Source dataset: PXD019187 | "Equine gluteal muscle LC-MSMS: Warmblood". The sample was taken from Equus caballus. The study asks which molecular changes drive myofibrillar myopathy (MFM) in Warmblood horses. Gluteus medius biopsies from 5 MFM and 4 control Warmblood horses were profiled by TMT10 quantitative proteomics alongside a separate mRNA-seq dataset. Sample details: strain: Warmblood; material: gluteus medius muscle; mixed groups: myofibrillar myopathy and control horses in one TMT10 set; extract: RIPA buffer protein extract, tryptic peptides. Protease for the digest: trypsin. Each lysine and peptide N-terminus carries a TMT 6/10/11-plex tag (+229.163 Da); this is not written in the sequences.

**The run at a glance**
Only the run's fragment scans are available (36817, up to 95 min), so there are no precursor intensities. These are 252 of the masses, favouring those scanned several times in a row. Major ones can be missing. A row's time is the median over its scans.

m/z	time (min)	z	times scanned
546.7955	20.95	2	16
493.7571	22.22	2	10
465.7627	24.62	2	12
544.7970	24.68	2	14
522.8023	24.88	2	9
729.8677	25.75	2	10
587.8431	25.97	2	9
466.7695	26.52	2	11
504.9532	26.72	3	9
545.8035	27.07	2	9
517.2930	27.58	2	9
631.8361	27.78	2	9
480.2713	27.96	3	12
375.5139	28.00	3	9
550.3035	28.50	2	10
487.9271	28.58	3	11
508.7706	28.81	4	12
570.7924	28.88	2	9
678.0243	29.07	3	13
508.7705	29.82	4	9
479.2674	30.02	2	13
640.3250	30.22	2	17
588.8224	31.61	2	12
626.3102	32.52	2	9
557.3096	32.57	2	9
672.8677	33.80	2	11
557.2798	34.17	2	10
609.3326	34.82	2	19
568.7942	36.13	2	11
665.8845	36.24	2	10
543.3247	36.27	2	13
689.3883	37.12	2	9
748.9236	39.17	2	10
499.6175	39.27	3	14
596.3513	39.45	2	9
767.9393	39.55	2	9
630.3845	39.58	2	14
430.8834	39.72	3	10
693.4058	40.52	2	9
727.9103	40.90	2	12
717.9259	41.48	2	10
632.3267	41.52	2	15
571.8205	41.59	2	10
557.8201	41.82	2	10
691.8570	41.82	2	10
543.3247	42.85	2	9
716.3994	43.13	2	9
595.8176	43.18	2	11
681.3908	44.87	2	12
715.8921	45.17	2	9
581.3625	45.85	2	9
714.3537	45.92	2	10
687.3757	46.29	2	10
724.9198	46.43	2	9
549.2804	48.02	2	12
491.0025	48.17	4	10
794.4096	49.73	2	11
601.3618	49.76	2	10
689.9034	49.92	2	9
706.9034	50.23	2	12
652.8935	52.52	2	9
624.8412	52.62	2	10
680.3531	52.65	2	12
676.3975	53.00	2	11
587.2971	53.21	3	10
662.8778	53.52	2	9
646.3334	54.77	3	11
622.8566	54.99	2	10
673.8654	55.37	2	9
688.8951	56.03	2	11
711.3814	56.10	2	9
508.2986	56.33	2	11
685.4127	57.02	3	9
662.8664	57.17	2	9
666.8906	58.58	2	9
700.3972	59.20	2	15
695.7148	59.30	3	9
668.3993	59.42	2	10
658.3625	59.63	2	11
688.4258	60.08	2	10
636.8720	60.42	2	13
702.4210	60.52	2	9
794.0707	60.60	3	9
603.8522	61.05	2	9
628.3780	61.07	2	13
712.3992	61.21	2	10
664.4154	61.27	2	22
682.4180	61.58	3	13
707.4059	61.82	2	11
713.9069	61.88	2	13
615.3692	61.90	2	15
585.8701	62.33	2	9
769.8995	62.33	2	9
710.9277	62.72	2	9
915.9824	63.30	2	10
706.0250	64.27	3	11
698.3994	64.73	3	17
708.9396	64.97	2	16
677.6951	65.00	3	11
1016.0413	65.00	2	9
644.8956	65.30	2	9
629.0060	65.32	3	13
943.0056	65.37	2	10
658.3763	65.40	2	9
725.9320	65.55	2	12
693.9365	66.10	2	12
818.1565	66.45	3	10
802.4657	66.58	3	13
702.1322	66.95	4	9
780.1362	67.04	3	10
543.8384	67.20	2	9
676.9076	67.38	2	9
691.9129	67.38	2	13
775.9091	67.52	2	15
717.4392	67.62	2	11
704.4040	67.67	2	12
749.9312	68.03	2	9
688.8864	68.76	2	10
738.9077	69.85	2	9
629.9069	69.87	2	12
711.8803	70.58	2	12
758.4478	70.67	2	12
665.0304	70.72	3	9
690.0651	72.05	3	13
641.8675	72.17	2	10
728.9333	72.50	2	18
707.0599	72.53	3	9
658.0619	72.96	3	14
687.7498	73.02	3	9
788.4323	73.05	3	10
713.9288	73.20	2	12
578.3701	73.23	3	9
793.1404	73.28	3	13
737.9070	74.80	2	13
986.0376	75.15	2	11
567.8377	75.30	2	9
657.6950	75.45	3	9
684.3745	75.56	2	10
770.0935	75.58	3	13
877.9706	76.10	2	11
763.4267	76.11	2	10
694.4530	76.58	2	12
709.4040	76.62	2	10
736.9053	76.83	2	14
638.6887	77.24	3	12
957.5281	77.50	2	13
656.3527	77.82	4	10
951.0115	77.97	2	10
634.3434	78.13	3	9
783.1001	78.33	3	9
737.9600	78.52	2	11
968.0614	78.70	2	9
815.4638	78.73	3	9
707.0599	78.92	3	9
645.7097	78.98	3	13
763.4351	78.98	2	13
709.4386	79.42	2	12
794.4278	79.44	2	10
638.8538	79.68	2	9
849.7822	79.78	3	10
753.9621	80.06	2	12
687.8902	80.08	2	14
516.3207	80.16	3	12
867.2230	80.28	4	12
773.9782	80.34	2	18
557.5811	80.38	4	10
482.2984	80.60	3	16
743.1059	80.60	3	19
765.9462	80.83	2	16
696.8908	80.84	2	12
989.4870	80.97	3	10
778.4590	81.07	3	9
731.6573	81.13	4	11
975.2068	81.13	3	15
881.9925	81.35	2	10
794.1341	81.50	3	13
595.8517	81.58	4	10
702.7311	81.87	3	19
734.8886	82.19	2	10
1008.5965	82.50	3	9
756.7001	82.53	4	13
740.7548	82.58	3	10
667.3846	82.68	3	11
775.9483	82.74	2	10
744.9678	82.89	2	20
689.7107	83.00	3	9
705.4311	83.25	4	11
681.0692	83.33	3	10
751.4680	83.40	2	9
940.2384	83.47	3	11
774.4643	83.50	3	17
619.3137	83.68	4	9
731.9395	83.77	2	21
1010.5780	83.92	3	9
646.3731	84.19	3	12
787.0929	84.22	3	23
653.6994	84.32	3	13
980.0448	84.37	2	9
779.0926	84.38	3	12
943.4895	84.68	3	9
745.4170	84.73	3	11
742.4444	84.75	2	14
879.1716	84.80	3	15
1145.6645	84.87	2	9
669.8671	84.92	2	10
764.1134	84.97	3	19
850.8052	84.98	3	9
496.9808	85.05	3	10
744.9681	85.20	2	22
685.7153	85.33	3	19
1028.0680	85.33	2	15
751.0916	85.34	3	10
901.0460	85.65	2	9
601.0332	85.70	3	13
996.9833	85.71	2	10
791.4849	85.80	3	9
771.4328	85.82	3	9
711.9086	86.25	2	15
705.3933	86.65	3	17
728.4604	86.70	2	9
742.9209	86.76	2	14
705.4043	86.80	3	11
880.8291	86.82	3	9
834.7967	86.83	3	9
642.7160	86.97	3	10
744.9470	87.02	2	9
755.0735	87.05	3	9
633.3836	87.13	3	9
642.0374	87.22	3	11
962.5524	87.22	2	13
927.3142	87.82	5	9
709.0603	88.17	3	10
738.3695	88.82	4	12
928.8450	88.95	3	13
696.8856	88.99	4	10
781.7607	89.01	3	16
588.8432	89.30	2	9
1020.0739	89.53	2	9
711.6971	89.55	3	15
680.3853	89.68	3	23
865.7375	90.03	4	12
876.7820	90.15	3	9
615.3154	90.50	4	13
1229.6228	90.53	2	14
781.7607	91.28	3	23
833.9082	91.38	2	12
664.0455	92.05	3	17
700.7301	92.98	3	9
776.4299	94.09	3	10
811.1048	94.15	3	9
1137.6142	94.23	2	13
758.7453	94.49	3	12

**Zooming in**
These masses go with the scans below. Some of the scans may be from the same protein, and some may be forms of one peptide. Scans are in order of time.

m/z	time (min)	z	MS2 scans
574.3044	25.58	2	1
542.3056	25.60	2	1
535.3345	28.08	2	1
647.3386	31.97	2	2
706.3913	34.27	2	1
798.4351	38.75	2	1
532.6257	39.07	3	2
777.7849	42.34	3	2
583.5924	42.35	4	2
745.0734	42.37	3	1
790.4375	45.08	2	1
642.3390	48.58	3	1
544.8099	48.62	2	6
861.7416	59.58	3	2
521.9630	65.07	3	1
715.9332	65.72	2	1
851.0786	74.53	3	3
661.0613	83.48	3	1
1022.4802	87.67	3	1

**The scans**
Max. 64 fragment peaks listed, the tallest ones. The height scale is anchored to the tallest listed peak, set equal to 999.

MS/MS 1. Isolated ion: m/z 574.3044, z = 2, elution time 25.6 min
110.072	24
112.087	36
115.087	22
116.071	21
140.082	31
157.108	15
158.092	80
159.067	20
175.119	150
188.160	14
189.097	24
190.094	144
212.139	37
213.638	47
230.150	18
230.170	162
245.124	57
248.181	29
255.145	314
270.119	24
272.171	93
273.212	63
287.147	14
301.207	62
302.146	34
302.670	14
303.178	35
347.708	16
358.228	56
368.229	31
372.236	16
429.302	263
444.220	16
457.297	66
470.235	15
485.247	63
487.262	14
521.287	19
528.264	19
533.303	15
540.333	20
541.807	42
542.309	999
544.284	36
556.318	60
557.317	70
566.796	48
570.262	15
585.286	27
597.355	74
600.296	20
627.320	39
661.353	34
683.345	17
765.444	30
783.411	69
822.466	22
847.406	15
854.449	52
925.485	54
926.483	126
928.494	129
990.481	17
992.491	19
Interpreted peaks: 175.119 -> y1, 487.262 -> y5, 544.284 -> y6, 847.406 -> y9, 301.207 -> b1, 358.228 -> b2, 457.297 -> b3, 661.353 -> b5, 157.108 -> y1-H2O, 158.092 -> y1-NH3, 245.124 -> y2-NH3, 302.146 -> y3-NH3, 470.235 -> y5-NH3, 627.320 -> y7-CH4SO, 783.411 -> y9-CH4SO, 540.333 -> b4-CH4SO, 597.355 -> b5-CH4SO, 765.444 -> b7-CH4SO, 822.466 -> b8-CH4SO, 273.212 -> a1, 429.302 -> a3, 542.309 -> precursor-CH4SO^2+, 112.087 -> imm R-NH3, 230.170 -> intact tag
Matches:
- AGVM(ox)GPAGSR, 0.99
Protein: Collagen type I alpha 2 chain (COL1A2, F6RTI8)

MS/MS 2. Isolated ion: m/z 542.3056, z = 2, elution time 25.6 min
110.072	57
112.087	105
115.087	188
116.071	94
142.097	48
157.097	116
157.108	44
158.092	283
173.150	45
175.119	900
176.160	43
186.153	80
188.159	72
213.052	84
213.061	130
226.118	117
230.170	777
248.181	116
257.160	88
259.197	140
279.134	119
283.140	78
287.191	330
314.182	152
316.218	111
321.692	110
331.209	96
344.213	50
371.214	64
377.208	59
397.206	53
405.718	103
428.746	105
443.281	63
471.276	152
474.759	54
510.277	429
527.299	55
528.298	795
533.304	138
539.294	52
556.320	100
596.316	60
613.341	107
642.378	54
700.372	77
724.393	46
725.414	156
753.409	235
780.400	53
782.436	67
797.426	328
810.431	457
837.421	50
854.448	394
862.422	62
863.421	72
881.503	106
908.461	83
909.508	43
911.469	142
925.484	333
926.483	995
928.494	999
Interpreted peaks: 175.119 -> y1, 331.209 -> y3, 556.320 -> y5, 613.341 -> y6, 700.372 -> y7, 797.426 -> y8, 287.191 -> b1, 471.276 -> b3, 528.298 -> b4, 753.409 -> b6, 810.431 -> b7, 157.108 -> y1-H2O, 158.092 -> y1-NH3, 257.160 -> y2-NH3, 314.182 -> y3-NH3, 539.294 -> y5-NH3, 596.316 -> y6-NH3, 780.400 -> y8-NH3, 259.197 -> a1, 443.281 -> a3, 725.414 -> a6, 782.436 -> a7, 533.304 -> precursor-H2O^2+, 157.097 -> internal GV, 226.118 -> internal PQ, 283.140 -> internal GPQ, 112.087 -> imm R-NH3, 230.170 -> intact tag
Matches:
- GPSGPQGVR, 0.99
Protein: Collagen type I alpha 2 chain (COL1A2, F6RTI8)

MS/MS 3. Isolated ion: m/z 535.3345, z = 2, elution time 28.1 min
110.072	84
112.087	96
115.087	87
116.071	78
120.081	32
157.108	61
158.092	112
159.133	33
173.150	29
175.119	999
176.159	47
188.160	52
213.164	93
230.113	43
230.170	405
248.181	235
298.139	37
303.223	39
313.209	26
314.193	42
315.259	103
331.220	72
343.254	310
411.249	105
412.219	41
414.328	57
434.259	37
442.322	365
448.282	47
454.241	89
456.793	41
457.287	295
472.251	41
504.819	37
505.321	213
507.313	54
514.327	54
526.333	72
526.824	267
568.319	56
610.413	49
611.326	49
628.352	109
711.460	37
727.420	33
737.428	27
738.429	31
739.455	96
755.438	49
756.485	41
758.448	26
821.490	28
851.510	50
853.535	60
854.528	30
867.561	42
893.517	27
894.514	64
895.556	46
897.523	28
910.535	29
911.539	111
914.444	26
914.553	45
Interpreted peaks: 175.119 -> y1, 331.220 -> y2, 628.352 -> y5, 727.420 -> y6, 343.254 -> b1, 442.322 -> b2, 610.413 -> b4, 739.455 -> b5, 895.556 -> b6, 448.282 -> b6^2+, 157.108 -> y1-H2O, 158.092 -> y1-NH3, 313.209 -> y2-H2O, 314.193 -> y2-NH3, 611.326 -> y5-NH3, 315.259 -> a1, 414.328 -> a2, 711.460 -> a5, 867.561 -> a6, 526.333 -> precursor-H2O^2+, 526.824 -> precursor-NH3^2+, 298.139 -> internal PAE, 454.241 -> internal PAER, 112.087 -> imm R-NH3, 230.170 -> intact tag
Matches:
- LVPAERR, 0.98
Protein: Caveolae associated protein 1 (CAVIN1, F7CS30)

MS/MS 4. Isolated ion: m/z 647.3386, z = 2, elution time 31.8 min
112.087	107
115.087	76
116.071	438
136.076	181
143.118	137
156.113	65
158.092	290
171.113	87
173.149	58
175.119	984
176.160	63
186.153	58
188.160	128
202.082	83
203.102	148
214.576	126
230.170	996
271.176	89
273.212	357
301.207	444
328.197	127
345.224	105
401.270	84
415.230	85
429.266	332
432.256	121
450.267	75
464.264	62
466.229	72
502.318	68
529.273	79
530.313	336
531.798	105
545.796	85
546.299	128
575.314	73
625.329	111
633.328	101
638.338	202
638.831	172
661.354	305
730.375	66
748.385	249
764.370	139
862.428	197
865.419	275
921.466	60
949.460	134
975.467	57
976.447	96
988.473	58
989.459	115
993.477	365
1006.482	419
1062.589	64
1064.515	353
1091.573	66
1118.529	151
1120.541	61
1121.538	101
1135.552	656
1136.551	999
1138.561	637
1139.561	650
Interpreted peaks: 175.119 -> y1, 345.224 -> y3, 432.256 -> y4, 546.299 -> y5, 633.328 -> y6, 764.370 -> y7, 865.419 -> y8, 993.477 -> y9, 301.207 -> b1, 429.266 -> b2, 530.313 -> b3, 661.354 -> b4, 748.385 -> b5, 862.428 -> b6, 949.460 -> b7, 1006.482 -> b8, 158.092 -> y1-NH3, 271.176 -> y2-NH3, 328.197 -> y3-NH3, 415.230 -> y4-NH3, 529.273 -> y5-NH3, 975.467 -> y9-H2O, 976.447 -> y9-NH3, 730.375 -> b5-H2O, 988.473 -> b8-H2O, 989.459 -> b8-NH3, 273.212 -> a1, 401.270 -> a2, 502.318 -> a3, 921.466 -> a7, 638.338 -> precursor-H2O^2+, 638.831 -> precursor-NH3^2+, 143.118 -> internal GI-CO, 171.113 -> internal GI, 202.082 -> internal SN, 112.087 -> imm R-NH3, 230.170 -> intact tag
Matches:
- AQTMSNSGIR, 0.99
Protein: Aminoacyl tRNA synthetase complex interacting multifunctional protein 1 (AIMP1, F7B5V4)

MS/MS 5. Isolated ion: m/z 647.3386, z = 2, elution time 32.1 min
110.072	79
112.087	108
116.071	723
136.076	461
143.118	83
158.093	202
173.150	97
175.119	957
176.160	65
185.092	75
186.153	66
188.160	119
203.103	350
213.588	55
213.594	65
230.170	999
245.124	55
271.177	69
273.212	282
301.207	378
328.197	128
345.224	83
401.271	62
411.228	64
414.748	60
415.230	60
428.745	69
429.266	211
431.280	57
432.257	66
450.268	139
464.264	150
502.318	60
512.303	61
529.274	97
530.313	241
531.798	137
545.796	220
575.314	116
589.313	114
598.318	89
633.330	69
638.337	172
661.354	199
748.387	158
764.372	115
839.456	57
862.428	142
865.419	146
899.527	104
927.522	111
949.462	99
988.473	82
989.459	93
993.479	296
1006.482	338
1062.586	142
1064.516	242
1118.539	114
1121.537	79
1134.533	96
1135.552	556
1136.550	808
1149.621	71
Same precursor as scan 4 and at about the same time. Shared peaks include scan 4's b8, y1, y3, y4, y6, y7, y8 and y9.
Interpreted peaks: 175.119 -> y1, 345.224 -> y3, 432.257 -> y4, 633.330 -> y6, 764.372 -> y7, 865.419 -> y8, 993.479 -> y9, 301.207 -> b1, 429.266 -> b2, 530.313 -> b3, 661.354 -> b4, 748.387 -> b5, 862.428 -> b6, 949.462 -> b7, 1006.482 -> b8, 158.093 -> y1-NH3, 271.177 -> y2-NH3, 328.197 -> y3-NH3, 415.230 -> y4-NH3, 529.274 -> y5-NH3, 512.303 -> b3-H2O, 988.473 -> b8-H2O, 989.459 -> b8-NH3, 273.212 -> a1, 401.271 -> a2, 502.318 -> a3, 638.337 -> precursor-H2O^2+, 112.087 -> imm R-NH3, 230.170 -> intact tag
Matches:
- AQTMSNSGIR, 0.99
Protein: Aminoacyl tRNA synthetase complex interacting multifunctional protein 1 (AIMP1, F7B5V4)

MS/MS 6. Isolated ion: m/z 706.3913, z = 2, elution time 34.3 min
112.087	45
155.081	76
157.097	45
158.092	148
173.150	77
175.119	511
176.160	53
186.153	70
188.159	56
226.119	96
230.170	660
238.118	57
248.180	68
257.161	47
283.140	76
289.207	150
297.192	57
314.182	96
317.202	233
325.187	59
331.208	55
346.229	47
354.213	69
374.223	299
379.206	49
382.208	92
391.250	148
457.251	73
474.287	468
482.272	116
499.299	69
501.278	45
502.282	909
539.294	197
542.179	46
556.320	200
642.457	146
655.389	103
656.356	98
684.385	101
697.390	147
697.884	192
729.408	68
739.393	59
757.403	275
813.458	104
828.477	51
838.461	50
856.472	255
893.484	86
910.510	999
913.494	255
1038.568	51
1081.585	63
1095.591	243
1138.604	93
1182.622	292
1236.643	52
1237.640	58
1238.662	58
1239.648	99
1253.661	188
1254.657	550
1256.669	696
Interpreted peaks: 175.119 -> y1, 331.208 -> y3, 499.299 -> y5, 556.320 -> y6, 655.389 -> y7, 813.458 -> y9, 910.510 -> y10, 1038.568 -> y11, 1095.591 -> y12, 317.202 -> b1, 374.223 -> b2, 502.282 -> b3, 656.356 -> b5, 757.403 -> b6, 856.472 -> b7, 913.494 -> b8, 1081.585 -> b10, 1138.604 -> b11, 158.092 -> y1-NH3, 257.161 -> y2-NH3, 314.182 -> y3-NH3, 482.272 -> y5-NH3, 539.294 -> y6-NH3, 893.484 -> y10-NH3, 739.393 -> b6-H2O, 838.461 -> b7-H2O, 289.207 -> a1, 346.229 -> a2, 474.287 -> a3, 729.408 -> a6, 828.477 -> a7, 697.390 -> precursor-H2O^2+, 697.884 -> precursor-NH3^2+, 155.081 -> internal PG, 157.097 -> internal VG, 226.119 -> internal QP, 283.140 -> internal GQP, 325.187 -> internal VGPA, 112.087 -> imm R-NH3, 230.170 -> intact tag
Matches:
- SGQPGTVGPAGVR, 0.99
Protein: Collagen type I alpha 2 chain (COL1A2, F6RTI8)

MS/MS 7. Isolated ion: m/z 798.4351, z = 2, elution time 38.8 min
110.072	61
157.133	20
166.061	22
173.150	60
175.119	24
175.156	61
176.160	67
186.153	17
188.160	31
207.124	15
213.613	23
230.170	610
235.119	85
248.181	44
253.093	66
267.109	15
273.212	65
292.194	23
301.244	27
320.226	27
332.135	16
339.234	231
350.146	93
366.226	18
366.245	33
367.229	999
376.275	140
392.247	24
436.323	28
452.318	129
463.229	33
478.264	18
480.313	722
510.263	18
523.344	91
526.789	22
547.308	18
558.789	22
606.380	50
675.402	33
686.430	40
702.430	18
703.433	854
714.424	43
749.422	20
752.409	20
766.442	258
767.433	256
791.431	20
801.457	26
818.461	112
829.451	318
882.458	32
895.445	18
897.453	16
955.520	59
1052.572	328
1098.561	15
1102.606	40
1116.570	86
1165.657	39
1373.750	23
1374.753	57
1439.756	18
Interpreted peaks: 376.275 -> y1, 523.344 -> y2, 767.433 -> y4, 882.458 -> y5, 510.263 -> y6^2+, 1116.570 -> y7, 558.789 -> y7^2+, 367.229 -> b1, 480.313 -> b2, 714.424 -> b4, 829.451 -> b5, 606.380 -> y3-CH4SO, 703.433 -> y4-CH4SO, 749.422 -> y4-H2O, 818.461 -> y5-CH4SO, 955.520 -> y6-CH4SO, 478.264 -> y6-CH4SO^2+, 1052.572 -> y7-CH4SO, 1098.561 -> y7-H2O, 526.789 -> y7-CH4SO^2+, 1165.657 -> y8-CH4SO, 339.234 -> a1, 452.318 -> a2, 686.430 -> a4, 801.457 -> a5, 766.442 -> precursor-CH4SO^2+, 207.124 -> internal PH-CO, 235.119 -> internal PH, 253.093 -> internal HD, 350.146 -> internal PHD, 463.229 -> internal LPHD, 110.072 -> imm H, 230.170 -> intact tag
Matches:
- HLPHDPM(ox)FK, 0.99
Protein: Citrate synthase (CS, F6XMS1)

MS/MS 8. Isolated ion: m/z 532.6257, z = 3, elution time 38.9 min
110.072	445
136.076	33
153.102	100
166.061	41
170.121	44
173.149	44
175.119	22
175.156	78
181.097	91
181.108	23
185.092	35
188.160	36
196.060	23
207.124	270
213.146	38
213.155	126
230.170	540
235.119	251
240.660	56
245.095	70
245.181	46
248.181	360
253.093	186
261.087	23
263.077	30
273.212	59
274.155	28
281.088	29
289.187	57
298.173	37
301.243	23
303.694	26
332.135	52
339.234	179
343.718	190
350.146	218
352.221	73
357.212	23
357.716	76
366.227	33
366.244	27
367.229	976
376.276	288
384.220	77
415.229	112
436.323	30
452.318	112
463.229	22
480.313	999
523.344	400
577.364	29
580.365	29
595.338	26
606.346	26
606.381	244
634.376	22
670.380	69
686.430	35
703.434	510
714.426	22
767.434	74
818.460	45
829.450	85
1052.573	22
Same neutral mass as scan 7, at another charge and at about the same time. Recurring here: that scan's b1, b2, b4, b5, y1, y2 and y4.
Interpreted peaks: 376.276 -> y1, 523.344 -> y2, 670.380 -> y3, 767.434 -> y4, 384.220 -> y4^2+, 367.229 -> b1, 480.313 -> b2, 240.660 -> b2^2+, 577.364 -> b3, 289.187 -> b3^2+, 714.426 -> b4, 357.716 -> b4^2+, 829.450 -> b5, 415.229 -> b5^2+, 606.381 -> y3-CH4SO, 703.434 -> y4-CH4SO, 352.221 -> y4-CH4SO^2+, 818.460 -> y5-CH4SO, 1052.573 -> y7-CH4SO, 339.234 -> a1, 452.318 -> a2, 686.430 -> a4, 207.124 -> internal PH-CO, 235.119 -> internal PH, 245.095 -> internal PM(ox), 253.093 -> internal HD, 350.146 -> internal PHD, 463.229 -> internal LPHD, 110.072 -> imm H, 230.170 -> intact tag
Matches:
- HLPHDPM(ox)FK, 0.99
Protein: Citrate synthase (CS, F6XMS1)

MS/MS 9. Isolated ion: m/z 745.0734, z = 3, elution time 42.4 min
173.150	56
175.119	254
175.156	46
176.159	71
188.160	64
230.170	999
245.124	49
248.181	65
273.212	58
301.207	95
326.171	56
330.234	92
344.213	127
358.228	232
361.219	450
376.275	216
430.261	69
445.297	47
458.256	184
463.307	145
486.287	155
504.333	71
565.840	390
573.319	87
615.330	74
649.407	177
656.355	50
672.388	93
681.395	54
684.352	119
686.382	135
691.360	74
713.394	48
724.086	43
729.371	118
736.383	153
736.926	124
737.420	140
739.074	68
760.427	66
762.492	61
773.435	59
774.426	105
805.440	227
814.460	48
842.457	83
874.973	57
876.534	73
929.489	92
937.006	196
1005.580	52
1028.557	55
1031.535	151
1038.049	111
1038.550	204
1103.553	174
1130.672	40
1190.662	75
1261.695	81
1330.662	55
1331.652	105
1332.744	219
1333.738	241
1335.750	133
Interpreted peaks: 175.119 -> y1, 361.219 -> y3, 686.382 -> y6, 1130.672 -> y8, 565.840 -> y8^2+, 358.228 -> b1, 486.287 -> b2, 573.319 -> b3, 672.388 -> b4, 773.435 -> b5, 1103.553 -> b9, 774.426 -> b11^2+, 937.006 -> b14^2+, 245.124 -> y2-NH3, 929.489 -> y16-H2O^2+, 330.234 -> a1, 739.074 -> precursor-H2O^3+, 326.171 -> internal PID, 230.170 -> intact tag
Matches:
- QQSVTGSADSKPIDVSR, 0.99
Protein: Aminoacyl tRNA synthetase complex interacting multifunctional protein 1 (AIMP1, F7B5V4)
Probable second peptide in the scan: AGQENISVSK [z=2] - 376.275 -> y1, 463.307 -> y2, 615.330 -> b4, 649.407 -> y4, 729.371 -> b5, 762.492 -> y5, 842.457 -> b6, 876.534 -> y6, 1005.580 -> y7, 1028.557 -> b8, 1190.662 -> y9

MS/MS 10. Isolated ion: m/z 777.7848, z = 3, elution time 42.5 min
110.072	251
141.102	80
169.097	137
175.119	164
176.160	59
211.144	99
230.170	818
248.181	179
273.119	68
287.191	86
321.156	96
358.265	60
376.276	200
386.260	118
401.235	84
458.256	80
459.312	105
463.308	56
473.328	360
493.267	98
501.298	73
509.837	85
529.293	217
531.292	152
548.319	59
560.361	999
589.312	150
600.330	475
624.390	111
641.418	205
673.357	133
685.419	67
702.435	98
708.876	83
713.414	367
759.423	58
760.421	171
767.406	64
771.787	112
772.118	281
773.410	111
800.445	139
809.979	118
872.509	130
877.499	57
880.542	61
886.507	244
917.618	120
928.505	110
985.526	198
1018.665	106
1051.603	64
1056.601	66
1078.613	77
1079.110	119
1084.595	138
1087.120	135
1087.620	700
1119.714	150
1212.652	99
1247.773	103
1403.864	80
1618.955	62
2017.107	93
Interpreted peaks: 376.276 -> y1, 463.308 -> y2, 560.361 -> y3, 917.618 -> y4, 459.312 -> y4^2+, 1018.665 -> y5, 509.837 -> y5^2+, 1119.714 -> y6, 1247.773 -> y7, 624.390 -> y7^2+, 1403.864 -> y9, 702.435 -> y9^2+, 1618.955 -> y11, 809.979 -> y11^2+, 287.191 -> b1, 401.235 -> b2, 458.256 -> b3, 529.293 -> b4, 600.330 -> b5, 713.414 -> b6, 800.445 -> b7, 928.505 -> b8, 985.526 -> b9, 1084.595 -> b10, 1212.652 -> b11, 886.507 -> b14^2+, 358.265 -> y1-H2O, 877.499 -> b14-H2O^2+, 501.298 -> a4, 685.419 -> a6, 1056.601 -> a10, 771.787 -> precursor-H2O^3+, 772.118 -> precursor-NH3^3+, 273.119 -> internal SQG, 230.170 -> intact tag
Matches:
- GNGAAISQGVQTTKPSK, 0.99
Protein: Immmunoglobulin lambda light chain variable region (IGL, A0A0A1E6F4)

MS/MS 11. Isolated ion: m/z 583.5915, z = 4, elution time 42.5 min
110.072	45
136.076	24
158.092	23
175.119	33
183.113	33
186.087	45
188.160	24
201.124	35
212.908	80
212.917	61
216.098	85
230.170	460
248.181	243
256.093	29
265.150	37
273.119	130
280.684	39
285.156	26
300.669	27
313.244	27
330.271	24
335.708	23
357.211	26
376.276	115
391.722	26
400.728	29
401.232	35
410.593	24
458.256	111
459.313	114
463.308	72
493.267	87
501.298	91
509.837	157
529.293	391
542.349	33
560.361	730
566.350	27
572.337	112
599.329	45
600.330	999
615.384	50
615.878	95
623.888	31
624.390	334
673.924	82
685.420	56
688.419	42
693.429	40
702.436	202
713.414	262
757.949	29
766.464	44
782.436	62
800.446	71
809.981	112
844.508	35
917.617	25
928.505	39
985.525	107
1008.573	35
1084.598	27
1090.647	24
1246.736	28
The same neutral mass as scan 10, at another charge and at about the same time. Recurring here: scan 10's y2, y3, y4, y4^2+, y5^2+, y7^2+, y9^2+ and y11^2+.
Interpreted peaks: 376.276 -> y1, 463.308 -> y2, 560.361 -> y3, 280.684 -> y3^2+, 917.617 -> y4, 459.313 -> y4^2+, 509.837 -> y5^2+, 624.390 -> y7^2+, 673.924 -> y8^2+, 702.436 -> y9^2+, 766.464 -> y10^2+, 809.981 -> y11^2+, 401.232 -> b2, 458.256 -> b3, 529.293 -> b4, 600.330 -> b5, 713.414 -> b6, 800.446 -> b7, 928.505 -> b8, 985.525 -> b9, 1084.598 -> b10, 542.349 -> y3-H2O, 615.384 -> y7-H2O^2+, 615.878 -> y7-NH3^2+, 693.429 -> y9-H2O^2+, 757.949 -> y10-NH3^2+, 782.436 -> b7-H2O, 501.298 -> a4, 572.337 -> a5, 685.420 -> a6, 158.092 -> internal QG-CO, 183.113 -> internal IS-H2O, 186.087 -> internal QG, 201.124 -> internal IS, 216.098 -> internal SQ, 273.119 -> internal SQG, 285.156 -> internal QGV, 688.419 -> internal QTTK, 230.170 -> intact tag
Matches:
- GNGAAISQGVQTTKPSK, 0.99
Protein: Immmunoglobulin lambda light chain variable region (IGL, A0A0A1E6F4)

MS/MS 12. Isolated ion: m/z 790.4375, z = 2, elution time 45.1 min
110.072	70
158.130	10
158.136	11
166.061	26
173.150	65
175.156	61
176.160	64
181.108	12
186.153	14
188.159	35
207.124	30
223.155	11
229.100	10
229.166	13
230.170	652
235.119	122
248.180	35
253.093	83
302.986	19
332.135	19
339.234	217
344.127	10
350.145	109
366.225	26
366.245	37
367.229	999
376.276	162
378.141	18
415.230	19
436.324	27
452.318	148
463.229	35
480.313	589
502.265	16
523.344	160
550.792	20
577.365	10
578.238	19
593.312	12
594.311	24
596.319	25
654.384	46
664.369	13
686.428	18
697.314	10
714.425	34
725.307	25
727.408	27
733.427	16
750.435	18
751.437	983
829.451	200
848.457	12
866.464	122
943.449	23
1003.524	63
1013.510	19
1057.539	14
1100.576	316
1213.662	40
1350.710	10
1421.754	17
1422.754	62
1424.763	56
Compared with scan 8, the neutral mass is about 15.99 Da lighter. Shared peaks include scan 8's b1, b2, b3, b4, b5, b5^2+, y1 and y2. Moved by the same mass: scan 8's y3 to 654.384, y4 to 751.437.
Interpreted peaks: 376.276 -> y1, 523.344 -> y2, 654.384 -> y3, 751.437 -> y4, 866.464 -> y5, 1003.524 -> y6, 502.265 -> y6^2+, 1100.576 -> y7, 550.792 -> y7^2+, 1213.662 -> y8, 367.229 -> b1, 480.313 -> b2, 577.365 -> b3, 714.425 -> b4, 829.451 -> b5, 415.230 -> b5^2+, 1057.539 -> b7, 733.427 -> y4-H2O, 848.457 -> y5-H2O, 339.234 -> a1, 452.318 -> a2, 686.428 -> a4, 207.124 -> internal PH-CO, 229.100 -> internal PM, 235.119 -> internal PH, 253.093 -> internal HD, 344.127 -> internal DPM, 350.145 -> internal PHD, 463.229 -> internal LPHD, 578.238 -> internal PHDPM, 725.307 -> internal PHDPMF, 110.072 -> imm H, 230.170 -> intact tag
Matches:
- HLPHDPMFK, 0.99
Protein: Citrate synthase (CS, F6XMS1)

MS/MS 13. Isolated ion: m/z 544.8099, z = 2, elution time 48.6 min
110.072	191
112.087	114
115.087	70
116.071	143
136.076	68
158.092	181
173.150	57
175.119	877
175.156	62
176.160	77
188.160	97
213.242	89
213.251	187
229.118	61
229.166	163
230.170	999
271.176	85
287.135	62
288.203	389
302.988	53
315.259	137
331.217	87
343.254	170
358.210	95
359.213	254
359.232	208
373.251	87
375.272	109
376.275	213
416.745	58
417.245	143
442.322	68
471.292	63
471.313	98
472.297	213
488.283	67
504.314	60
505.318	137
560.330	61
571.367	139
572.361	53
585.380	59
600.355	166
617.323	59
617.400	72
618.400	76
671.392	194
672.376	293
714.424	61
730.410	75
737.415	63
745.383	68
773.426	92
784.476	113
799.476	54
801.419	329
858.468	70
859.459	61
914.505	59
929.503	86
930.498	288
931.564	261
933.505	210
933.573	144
Interpreted peaks: 175.119 -> y1, 288.203 -> y2, 471.313 -> b2, 801.419 -> b5, 914.505 -> b6, 158.092 -> y1-NH3, 271.176 -> y2-NH3, 358.210 -> y3-NH3, 773.426 -> a5, 112.087 -> imm R-NH3, 230.170 -> intact tag
Matches:
- QINESLR, 0.85
Protein: Ligand of ATE1 (LIAT1, F6TH06)
Probable second peptide in the scan: ELAEELR [z=2] - 417.245 -> y3, 472.297 -> b2, 617.323 -> y5, 672.376 -> b4, 730.410 -> y6

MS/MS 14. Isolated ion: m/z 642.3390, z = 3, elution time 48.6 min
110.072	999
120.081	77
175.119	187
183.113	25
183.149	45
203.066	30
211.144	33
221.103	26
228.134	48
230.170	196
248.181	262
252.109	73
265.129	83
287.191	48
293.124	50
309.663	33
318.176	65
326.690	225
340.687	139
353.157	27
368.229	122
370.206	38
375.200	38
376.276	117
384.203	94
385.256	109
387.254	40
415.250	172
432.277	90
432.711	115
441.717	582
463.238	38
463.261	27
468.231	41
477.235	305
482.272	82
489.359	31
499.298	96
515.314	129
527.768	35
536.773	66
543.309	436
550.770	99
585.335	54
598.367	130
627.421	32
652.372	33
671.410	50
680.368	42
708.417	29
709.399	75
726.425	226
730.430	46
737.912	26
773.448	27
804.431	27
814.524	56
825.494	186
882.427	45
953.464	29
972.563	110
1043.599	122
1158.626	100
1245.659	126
Interpreted peaks: 175.119 -> y1, 385.256 -> y3, 499.298 -> y4, 598.367 -> y5, 726.425 -> y6, 825.494 -> y7, 972.563 -> y8, 1043.599 -> y9, 1158.626 -> y10, 1245.659 -> y11, 287.191 -> b1, 415.250 -> b2, 543.309 -> b3, 680.368 -> b4, 340.687 -> b4^2+, 384.203 -> b5^2+, 882.427 -> b6, 441.717 -> b6^2+, 953.464 -> b7, 477.235 -> b7^2+, 550.770 -> b8^2+, 368.229 -> y3-NH3, 482.272 -> y4-NH3, 709.399 -> y6-NH3, 375.200 -> b5-H2O^2+, 432.711 -> b6-H2O^2+, 468.231 -> b7-H2O^2+, 387.254 -> a2, 515.314 -> a3, 652.372 -> a4, 183.149 -> internal PL-CO, 203.066 -> internal SD, 211.144 -> internal PL, 228.134 -> internal VQ, 318.176 -> internal AFV, 353.157 -> internal QHS, 110.072 -> imm H, 120.081 -> imm F, 230.170 -> intact tag
Matches:
- GQQHSDAFVQVNPLR, 0.99
Protein: glutathione transferase (A0A5F5PNV1)

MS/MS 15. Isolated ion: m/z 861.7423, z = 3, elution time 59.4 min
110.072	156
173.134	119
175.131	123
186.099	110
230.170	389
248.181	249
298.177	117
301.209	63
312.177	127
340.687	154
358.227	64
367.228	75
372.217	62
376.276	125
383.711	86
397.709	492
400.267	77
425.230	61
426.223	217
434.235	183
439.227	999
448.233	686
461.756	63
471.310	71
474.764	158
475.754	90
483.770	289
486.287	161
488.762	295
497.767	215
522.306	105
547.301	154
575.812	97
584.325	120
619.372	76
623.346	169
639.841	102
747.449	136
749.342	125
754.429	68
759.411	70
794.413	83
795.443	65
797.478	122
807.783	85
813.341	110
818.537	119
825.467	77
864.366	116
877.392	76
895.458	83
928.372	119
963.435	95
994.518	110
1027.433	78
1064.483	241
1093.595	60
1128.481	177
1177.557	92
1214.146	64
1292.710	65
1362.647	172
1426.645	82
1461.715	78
Interpreted peaks: 358.227 -> b1, 486.287 -> b2, 623.346 -> b3, 312.177 -> b3^2+, 340.687 -> b4^2+, 794.413 -> b5, 397.709 -> b5^2+, 895.458 -> b6, 448.233 -> b6^2+, 994.518 -> b7, 497.767 -> b7^2+, 1093.595 -> b8, 547.301 -> b8^2+, 575.812 -> b9^2+, 639.841 -> b10^2+, 813.341 -> y7-CH4SO, 928.372 -> y8-CH4SO, 1027.433 -> y9-CH4SO, 1128.481 -> y10-CH4SO, 1426.645 -> y13-CH4SO, 439.227 -> b6-H2O^2+, 488.762 -> b7-H2O^2+, 110.072 -> imm H, 230.170 -> intact tag
Matches:
- QQHGNTVVGQITVDM(ox)M(ox)YGGMR, 0.35
- QQHGNTVVGQITVDM(ox)MYGGM(ox)R, 0.30
- QQHGNTVVGQITVDMM(ox)YGGM(ox)R, 0.30
Localization is not certain.
Protein: Citrate synthase (CS, F6XMS1)

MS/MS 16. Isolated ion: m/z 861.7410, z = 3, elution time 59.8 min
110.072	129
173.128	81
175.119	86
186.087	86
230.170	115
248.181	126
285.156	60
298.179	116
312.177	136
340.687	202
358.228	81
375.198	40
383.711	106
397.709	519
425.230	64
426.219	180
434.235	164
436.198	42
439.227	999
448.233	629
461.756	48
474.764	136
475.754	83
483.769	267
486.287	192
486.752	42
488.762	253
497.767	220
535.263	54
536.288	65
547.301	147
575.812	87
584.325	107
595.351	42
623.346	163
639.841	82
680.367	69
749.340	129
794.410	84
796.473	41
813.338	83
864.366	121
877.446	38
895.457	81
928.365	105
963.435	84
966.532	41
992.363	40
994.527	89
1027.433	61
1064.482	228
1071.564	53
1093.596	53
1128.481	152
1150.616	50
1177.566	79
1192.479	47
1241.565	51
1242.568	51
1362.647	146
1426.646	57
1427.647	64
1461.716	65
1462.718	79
Interpreted peaks: 175.119 -> y1, 436.198 -> y4, 992.363 -> y8, 1192.479 -> y10, 358.228 -> b1, 486.287 -> b2, 623.346 -> b3, 312.177 -> b3^2+, 680.367 -> b4, 340.687 -> b4^2+, 794.410 -> b5, 397.709 -> b5^2+, 895.457 -> b6, 448.233 -> b6^2+, 994.527 -> b7, 497.767 -> b7^2+, 1093.596 -> b8, 547.301 -> b8^2+, 1150.616 -> b9, 575.812 -> b9^2+, 639.841 -> b10^2+, 535.263 -> y5-CH4SO, 813.338 -> y7-CH4SO, 928.365 -> y8-CH4SO, 1027.433 -> y9-CH4SO, 1128.481 -> y10-CH4SO, 1241.565 -> y11-CH4SO, 1426.646 -> y13-CH4SO, 877.446 -> b6-H2O, 439.227 -> b6-H2O^2+, 488.762 -> b7-H2O^2+, 595.351 -> a3, 966.532 -> a7, 186.087 -> internal GQ, 285.156 -> internal VGQ, 110.072 -> imm H, 230.170 -> intact tag, 1242.568 -> y11-CH4SO isotope, 1427.647 -> y13-CH4SO isotope
Matches:
- QQHGNTVVGQITVDMM(ox)YGGM(ox)R, 0.50
- QQHGNTVVGQITVDM(ox)MYGGM(ox)R, 0.45
- QQHGNTVVGQITVDM(ox)M(ox)YGGMR, 0.05
Localization is not certain.
Protein: Citrate synthase (CS, F6XMS1)

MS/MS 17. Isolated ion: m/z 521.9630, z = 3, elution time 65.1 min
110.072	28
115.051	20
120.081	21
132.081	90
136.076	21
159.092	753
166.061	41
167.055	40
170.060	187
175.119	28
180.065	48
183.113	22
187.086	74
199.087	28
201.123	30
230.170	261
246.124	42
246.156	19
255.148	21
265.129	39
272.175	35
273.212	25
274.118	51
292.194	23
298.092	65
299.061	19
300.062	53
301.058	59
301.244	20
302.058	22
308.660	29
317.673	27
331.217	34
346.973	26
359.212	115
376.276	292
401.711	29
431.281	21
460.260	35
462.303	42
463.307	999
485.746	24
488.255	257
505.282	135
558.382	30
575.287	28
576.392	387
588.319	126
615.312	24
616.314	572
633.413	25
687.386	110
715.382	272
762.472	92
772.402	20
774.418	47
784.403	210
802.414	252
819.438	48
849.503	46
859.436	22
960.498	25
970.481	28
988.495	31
Interpreted peaks: 376.276 -> y1, 463.307 -> y2, 576.392 -> y3, 762.472 -> y4, 849.503 -> y5, 359.212 -> b1, 488.255 -> b2, 616.314 -> b3, 715.382 -> b4, 802.414 -> b5, 988.495 -> b6, 558.382 -> y3-H2O, 784.403 -> b5-H2O, 970.481 -> b6-H2O, 331.217 -> a1, 460.260 -> a2, 588.319 -> a3, 687.386 -> a4, 774.418 -> a5, 960.498 -> a6, 183.113 -> internal LS-H2O, 201.123 -> internal LS, 246.124 -> internal SW-CO, 274.118 -> internal SW, 159.092 -> imm W, 230.170 -> intact tag
Matches:
- EEQVSWLSK, 0.99
Protein: Citrate synthase (CS, F6XMS1)

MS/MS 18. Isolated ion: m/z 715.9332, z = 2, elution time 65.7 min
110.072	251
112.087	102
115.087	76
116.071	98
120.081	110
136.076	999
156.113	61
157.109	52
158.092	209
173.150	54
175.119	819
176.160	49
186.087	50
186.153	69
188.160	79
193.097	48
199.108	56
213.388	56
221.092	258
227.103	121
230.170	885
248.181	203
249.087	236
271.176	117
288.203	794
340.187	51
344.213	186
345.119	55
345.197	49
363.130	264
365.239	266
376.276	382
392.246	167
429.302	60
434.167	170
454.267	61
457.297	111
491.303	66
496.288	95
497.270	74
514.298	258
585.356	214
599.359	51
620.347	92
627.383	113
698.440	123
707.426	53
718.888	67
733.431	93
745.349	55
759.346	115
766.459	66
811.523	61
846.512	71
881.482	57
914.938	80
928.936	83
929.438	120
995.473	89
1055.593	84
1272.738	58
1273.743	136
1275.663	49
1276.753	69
Interpreted peaks: 376.276 -> y1, 491.303 -> y2, 620.347 -> y3, 733.431 -> y4, 846.512 -> y5, 344.213 -> b1, 457.297 -> b2, 585.356 -> b3, 698.440 -> b4, 811.523 -> b5, 1055.593 -> b7, 429.302 -> a2, 707.426 -> precursor-NH3^2+, 230.170 -> intact tag
Matches:
- NLQLLEDK, 0.99
Protein: glutathione transferase (A0A5F5PNV1)

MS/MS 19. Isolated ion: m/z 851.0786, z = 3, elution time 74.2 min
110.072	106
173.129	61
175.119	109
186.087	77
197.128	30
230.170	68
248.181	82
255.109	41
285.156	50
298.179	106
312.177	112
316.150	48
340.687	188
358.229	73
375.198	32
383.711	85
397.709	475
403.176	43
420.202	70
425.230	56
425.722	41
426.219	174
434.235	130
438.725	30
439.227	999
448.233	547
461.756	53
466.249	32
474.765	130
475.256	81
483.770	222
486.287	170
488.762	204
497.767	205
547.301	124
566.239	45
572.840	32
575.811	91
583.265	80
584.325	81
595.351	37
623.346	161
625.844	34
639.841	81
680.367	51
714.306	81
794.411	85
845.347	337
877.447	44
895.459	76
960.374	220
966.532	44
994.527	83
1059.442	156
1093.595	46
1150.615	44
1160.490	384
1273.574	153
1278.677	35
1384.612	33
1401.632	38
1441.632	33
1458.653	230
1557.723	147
Interpreted peaks: 175.119 -> y1, 420.202 -> y4, 583.265 -> y5, 714.306 -> y6, 845.347 -> y7, 960.374 -> y8, 1059.442 -> y9, 1160.490 -> y10, 1273.574 -> y11, 1401.632 -> y12, 1458.653 -> y13, 1557.723 -> y14, 358.229 -> b1, 486.287 -> b2, 623.346 -> b3, 312.177 -> b3^2+, 680.367 -> b4, 340.687 -> b4^2+, 794.411 -> b5, 397.709 -> b5^2+, 895.459 -> b6, 448.233 -> b6^2+, 994.527 -> b7, 497.767 -> b7^2+, 1093.595 -> b8, 547.301 -> b8^2+, 1150.615 -> b9, 575.811 -> b9^2+, 1278.677 -> b10, 639.841 -> b10^2+, 403.176 -> y4-NH3, 566.239 -> y5-NH3, 1384.612 -> y12-NH3, 1441.632 -> y13-NH3, 877.447 -> b6-H2O, 439.227 -> b6-H2O^2+, 488.762 -> b7-H2O^2+, 595.351 -> a3, 966.532 -> a7, 186.087 -> internal GQ, 285.156 -> internal VGQ, 316.150 -> internal TVD, 110.072 -> imm H, 230.170 -> intact tag
Matches:
- QQHGNTVVGQITVDMMYGGMR, 0.99
Protein: Citrate synthase (CS, F6XMS1)

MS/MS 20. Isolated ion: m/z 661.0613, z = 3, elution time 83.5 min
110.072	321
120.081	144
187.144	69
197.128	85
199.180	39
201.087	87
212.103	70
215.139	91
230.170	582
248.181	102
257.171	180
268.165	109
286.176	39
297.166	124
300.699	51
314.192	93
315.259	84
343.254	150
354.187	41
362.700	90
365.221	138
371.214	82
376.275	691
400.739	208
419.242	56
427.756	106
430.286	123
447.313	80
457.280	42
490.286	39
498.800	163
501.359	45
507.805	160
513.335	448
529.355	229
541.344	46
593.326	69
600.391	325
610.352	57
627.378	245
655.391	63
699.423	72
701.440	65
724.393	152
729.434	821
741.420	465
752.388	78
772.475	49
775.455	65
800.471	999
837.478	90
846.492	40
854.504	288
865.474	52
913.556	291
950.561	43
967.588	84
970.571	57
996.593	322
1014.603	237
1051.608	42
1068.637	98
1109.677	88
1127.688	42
Interpreted peaks: 376.275 -> y1, 513.335 -> y2, 257.171 -> y2^2+, 627.378 -> y3, 314.192 -> y3^2+, 741.420 -> y4, 371.214 -> y4^2+, 854.504 -> y5, 427.756 -> y5^2+, 967.588 -> y6, 1068.637 -> y7, 343.254 -> b1, 430.286 -> b2, 529.355 -> b3, 600.391 -> b4, 729.434 -> b5, 800.471 -> b6, 913.556 -> b7, 1014.603 -> b8, 1127.688 -> b9, 610.352 -> y3-NH3, 724.393 -> y4-NH3, 362.700 -> y4-NH3^2+, 837.478 -> y5-NH3, 419.242 -> y5-NH3^2+, 950.561 -> y6-NH3, 1051.608 -> y7-NH3, 996.593 -> b8-H2O, 1109.677 -> b9-H2O, 315.259 -> a1, 501.359 -> a3, 701.440 -> a5, 772.475 -> a6, 655.391 -> precursor-NH3^3+, 187.144 -> internal LT-CO, 197.128 -> internal LT-H2O, 201.087 -> internal AE, 215.139 -> internal LT, 268.165 -> internal ALT-H2O, 286.176 -> internal ALT, 110.072 -> imm H, 230.170 -> intact tag
Matches:
- ISVAEALTLLNNHK, 0.99
Protein: NADH dehydrogenase [ubiquinone] 1 alpha subcomplex assembly factor 4 (NDUFAF4, F6UT45)

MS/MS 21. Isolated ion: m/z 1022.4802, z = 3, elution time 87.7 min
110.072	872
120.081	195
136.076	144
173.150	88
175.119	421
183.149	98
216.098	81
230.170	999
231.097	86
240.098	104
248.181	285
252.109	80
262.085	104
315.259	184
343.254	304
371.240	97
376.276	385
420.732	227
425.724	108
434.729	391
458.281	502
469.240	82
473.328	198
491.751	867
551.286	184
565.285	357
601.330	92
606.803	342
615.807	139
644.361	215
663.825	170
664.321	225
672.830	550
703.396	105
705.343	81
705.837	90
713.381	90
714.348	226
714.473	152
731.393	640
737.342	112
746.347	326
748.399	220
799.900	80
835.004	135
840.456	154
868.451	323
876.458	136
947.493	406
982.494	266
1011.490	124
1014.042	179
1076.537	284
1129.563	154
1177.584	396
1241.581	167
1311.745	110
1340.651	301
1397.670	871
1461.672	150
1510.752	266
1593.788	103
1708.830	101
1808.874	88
Interpreted peaks: 175.119 -> y1, 1011.490 -> y8, 1241.581 -> y10, 1461.672 -> y12, 343.254 -> b1, 458.281 -> b2, 644.361 -> b3, 731.393 -> b4, 868.451 -> b5, 434.729 -> b5^2+, 982.494 -> b6, 491.751 -> b6^2+, 1129.563 -> b7, 565.285 -> b7^2+, 615.807 -> b8^2+, 672.830 -> b9^2+, 746.347 -> b10^2+, 371.240 -> y3-CH4SO, 601.330 -> y5-CH4SO, 748.399 -> y6-CH4SO, 876.458 -> y7-CH4SO, 947.493 -> y8-CH4SO, 1076.537 -> y9-CH4SO, 1177.584 -> y10-CH4SO, 1340.651 -> y11-CH4SO, 1397.670 -> y12-CH4SO, 1510.752 -> y13-CH4SO, 713.381 -> b4-H2O, 425.724 -> b5-H2O^2+, 606.803 -> b8-H2O^2+, 663.825 -> b9-H2O^2+, 664.321 -> b9-NH3^2+, 737.342 -> b10-H2O^2+, 315.259 -> a1, 703.396 -> a4, 840.456 -> a5, 216.098 -> internal TN, 231.097 -> internal TE, 252.109 -> internal HN, 262.085 -> internal NM(ox), 110.072 -> imm H, 120.081 -> imm F, 136.076 -> imm Y, 230.170 -> intact tag
Matches:
- LDWSHNFTNM(ox)LGYTEAQFTELM(ox)R, 0.99
Protein: Citrate synthase (CS, F6XMS1)

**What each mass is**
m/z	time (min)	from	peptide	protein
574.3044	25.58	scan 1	AGVM(ox)GPAGSR	COL1A2
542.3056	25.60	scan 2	GPSGPQGVR	COL1A2
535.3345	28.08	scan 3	LVPAERR	CAVIN1
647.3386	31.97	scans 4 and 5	AQTMSNSGIR	AIMP1
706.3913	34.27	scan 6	SGQPGTVGPAGVR	COL1A2
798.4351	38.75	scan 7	HLPHDPM(ox)FK	Citrate synthase (F6XMS1)
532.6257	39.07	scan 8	HLPHDPM(ox)FK	Citrate synthase (F6XMS1)
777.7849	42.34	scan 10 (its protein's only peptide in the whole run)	GNGAAISQGVQTTKPSK	IGL (rests on one peptide)
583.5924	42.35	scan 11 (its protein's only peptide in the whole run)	GNGAAISQGVQTTKPSK	IGL (rests on one peptide)
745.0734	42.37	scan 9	QQSVTGSADSKPIDVSR	AIMP1
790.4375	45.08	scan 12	HLPHDPMFK	Citrate synthase (F6XMS1)
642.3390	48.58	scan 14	GQQHSDAFVQVNPLR	glutathione transferase (A0A5F5PNV1)
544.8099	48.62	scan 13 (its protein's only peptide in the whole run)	QINESLR	LIAT1 (rests on one peptide)
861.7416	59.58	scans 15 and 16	QQHGNTVVGQITVDMM(ox)YGGM(ox)R (site uncertain)	Citrate synthase (F6XMS1)
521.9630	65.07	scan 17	EEQVSWLSK	Citrate synthase (F6XMS1)
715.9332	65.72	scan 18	NLQLLEDK	glutathione transferase (A0A5F5PNV1)
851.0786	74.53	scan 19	QQHGNTVVGQITVDMMYGGMR	Citrate synthase (F6XMS1)
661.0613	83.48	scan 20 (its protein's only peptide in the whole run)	ISVAEALTLLNNHK	NDUFAF4 (rests on one peptide)
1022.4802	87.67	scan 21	LDWSHNFTNM(ox)LGYTEAQFTELM(ox)R	Citrate synthase (F6XMS1)

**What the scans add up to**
- Scans 1, 2 and 6: 3 peptides of Collagen type I alpha 2 chain (COL1A2, F6RTI8). These scans cover residues 412-421, 995-1003 and 1066-1078 of its 1364 residues.
- Scans 4, 5 and 9: 2 peptides of Aminoacyl tRNA synthetase complex interacting multifunctional protein 1 (AIMP1, F7B5V4). These scans cover residues 156-172 and 321-330 of its 330 residues.
- Scans 7, 8, 12, 15, 16, 17, 19 and 21: 4 peptides of Citrate synthase (CS, F6XMS1). These scans cover residues 53-73, 131-139, 234-256 and 367-375 of its 436 residues.
- Scans 14 and 18: 2 peptides of glutathione transferase (A0A5F5PNV1). These scans cover residues 38-52 and 143-150 of its 264 residues.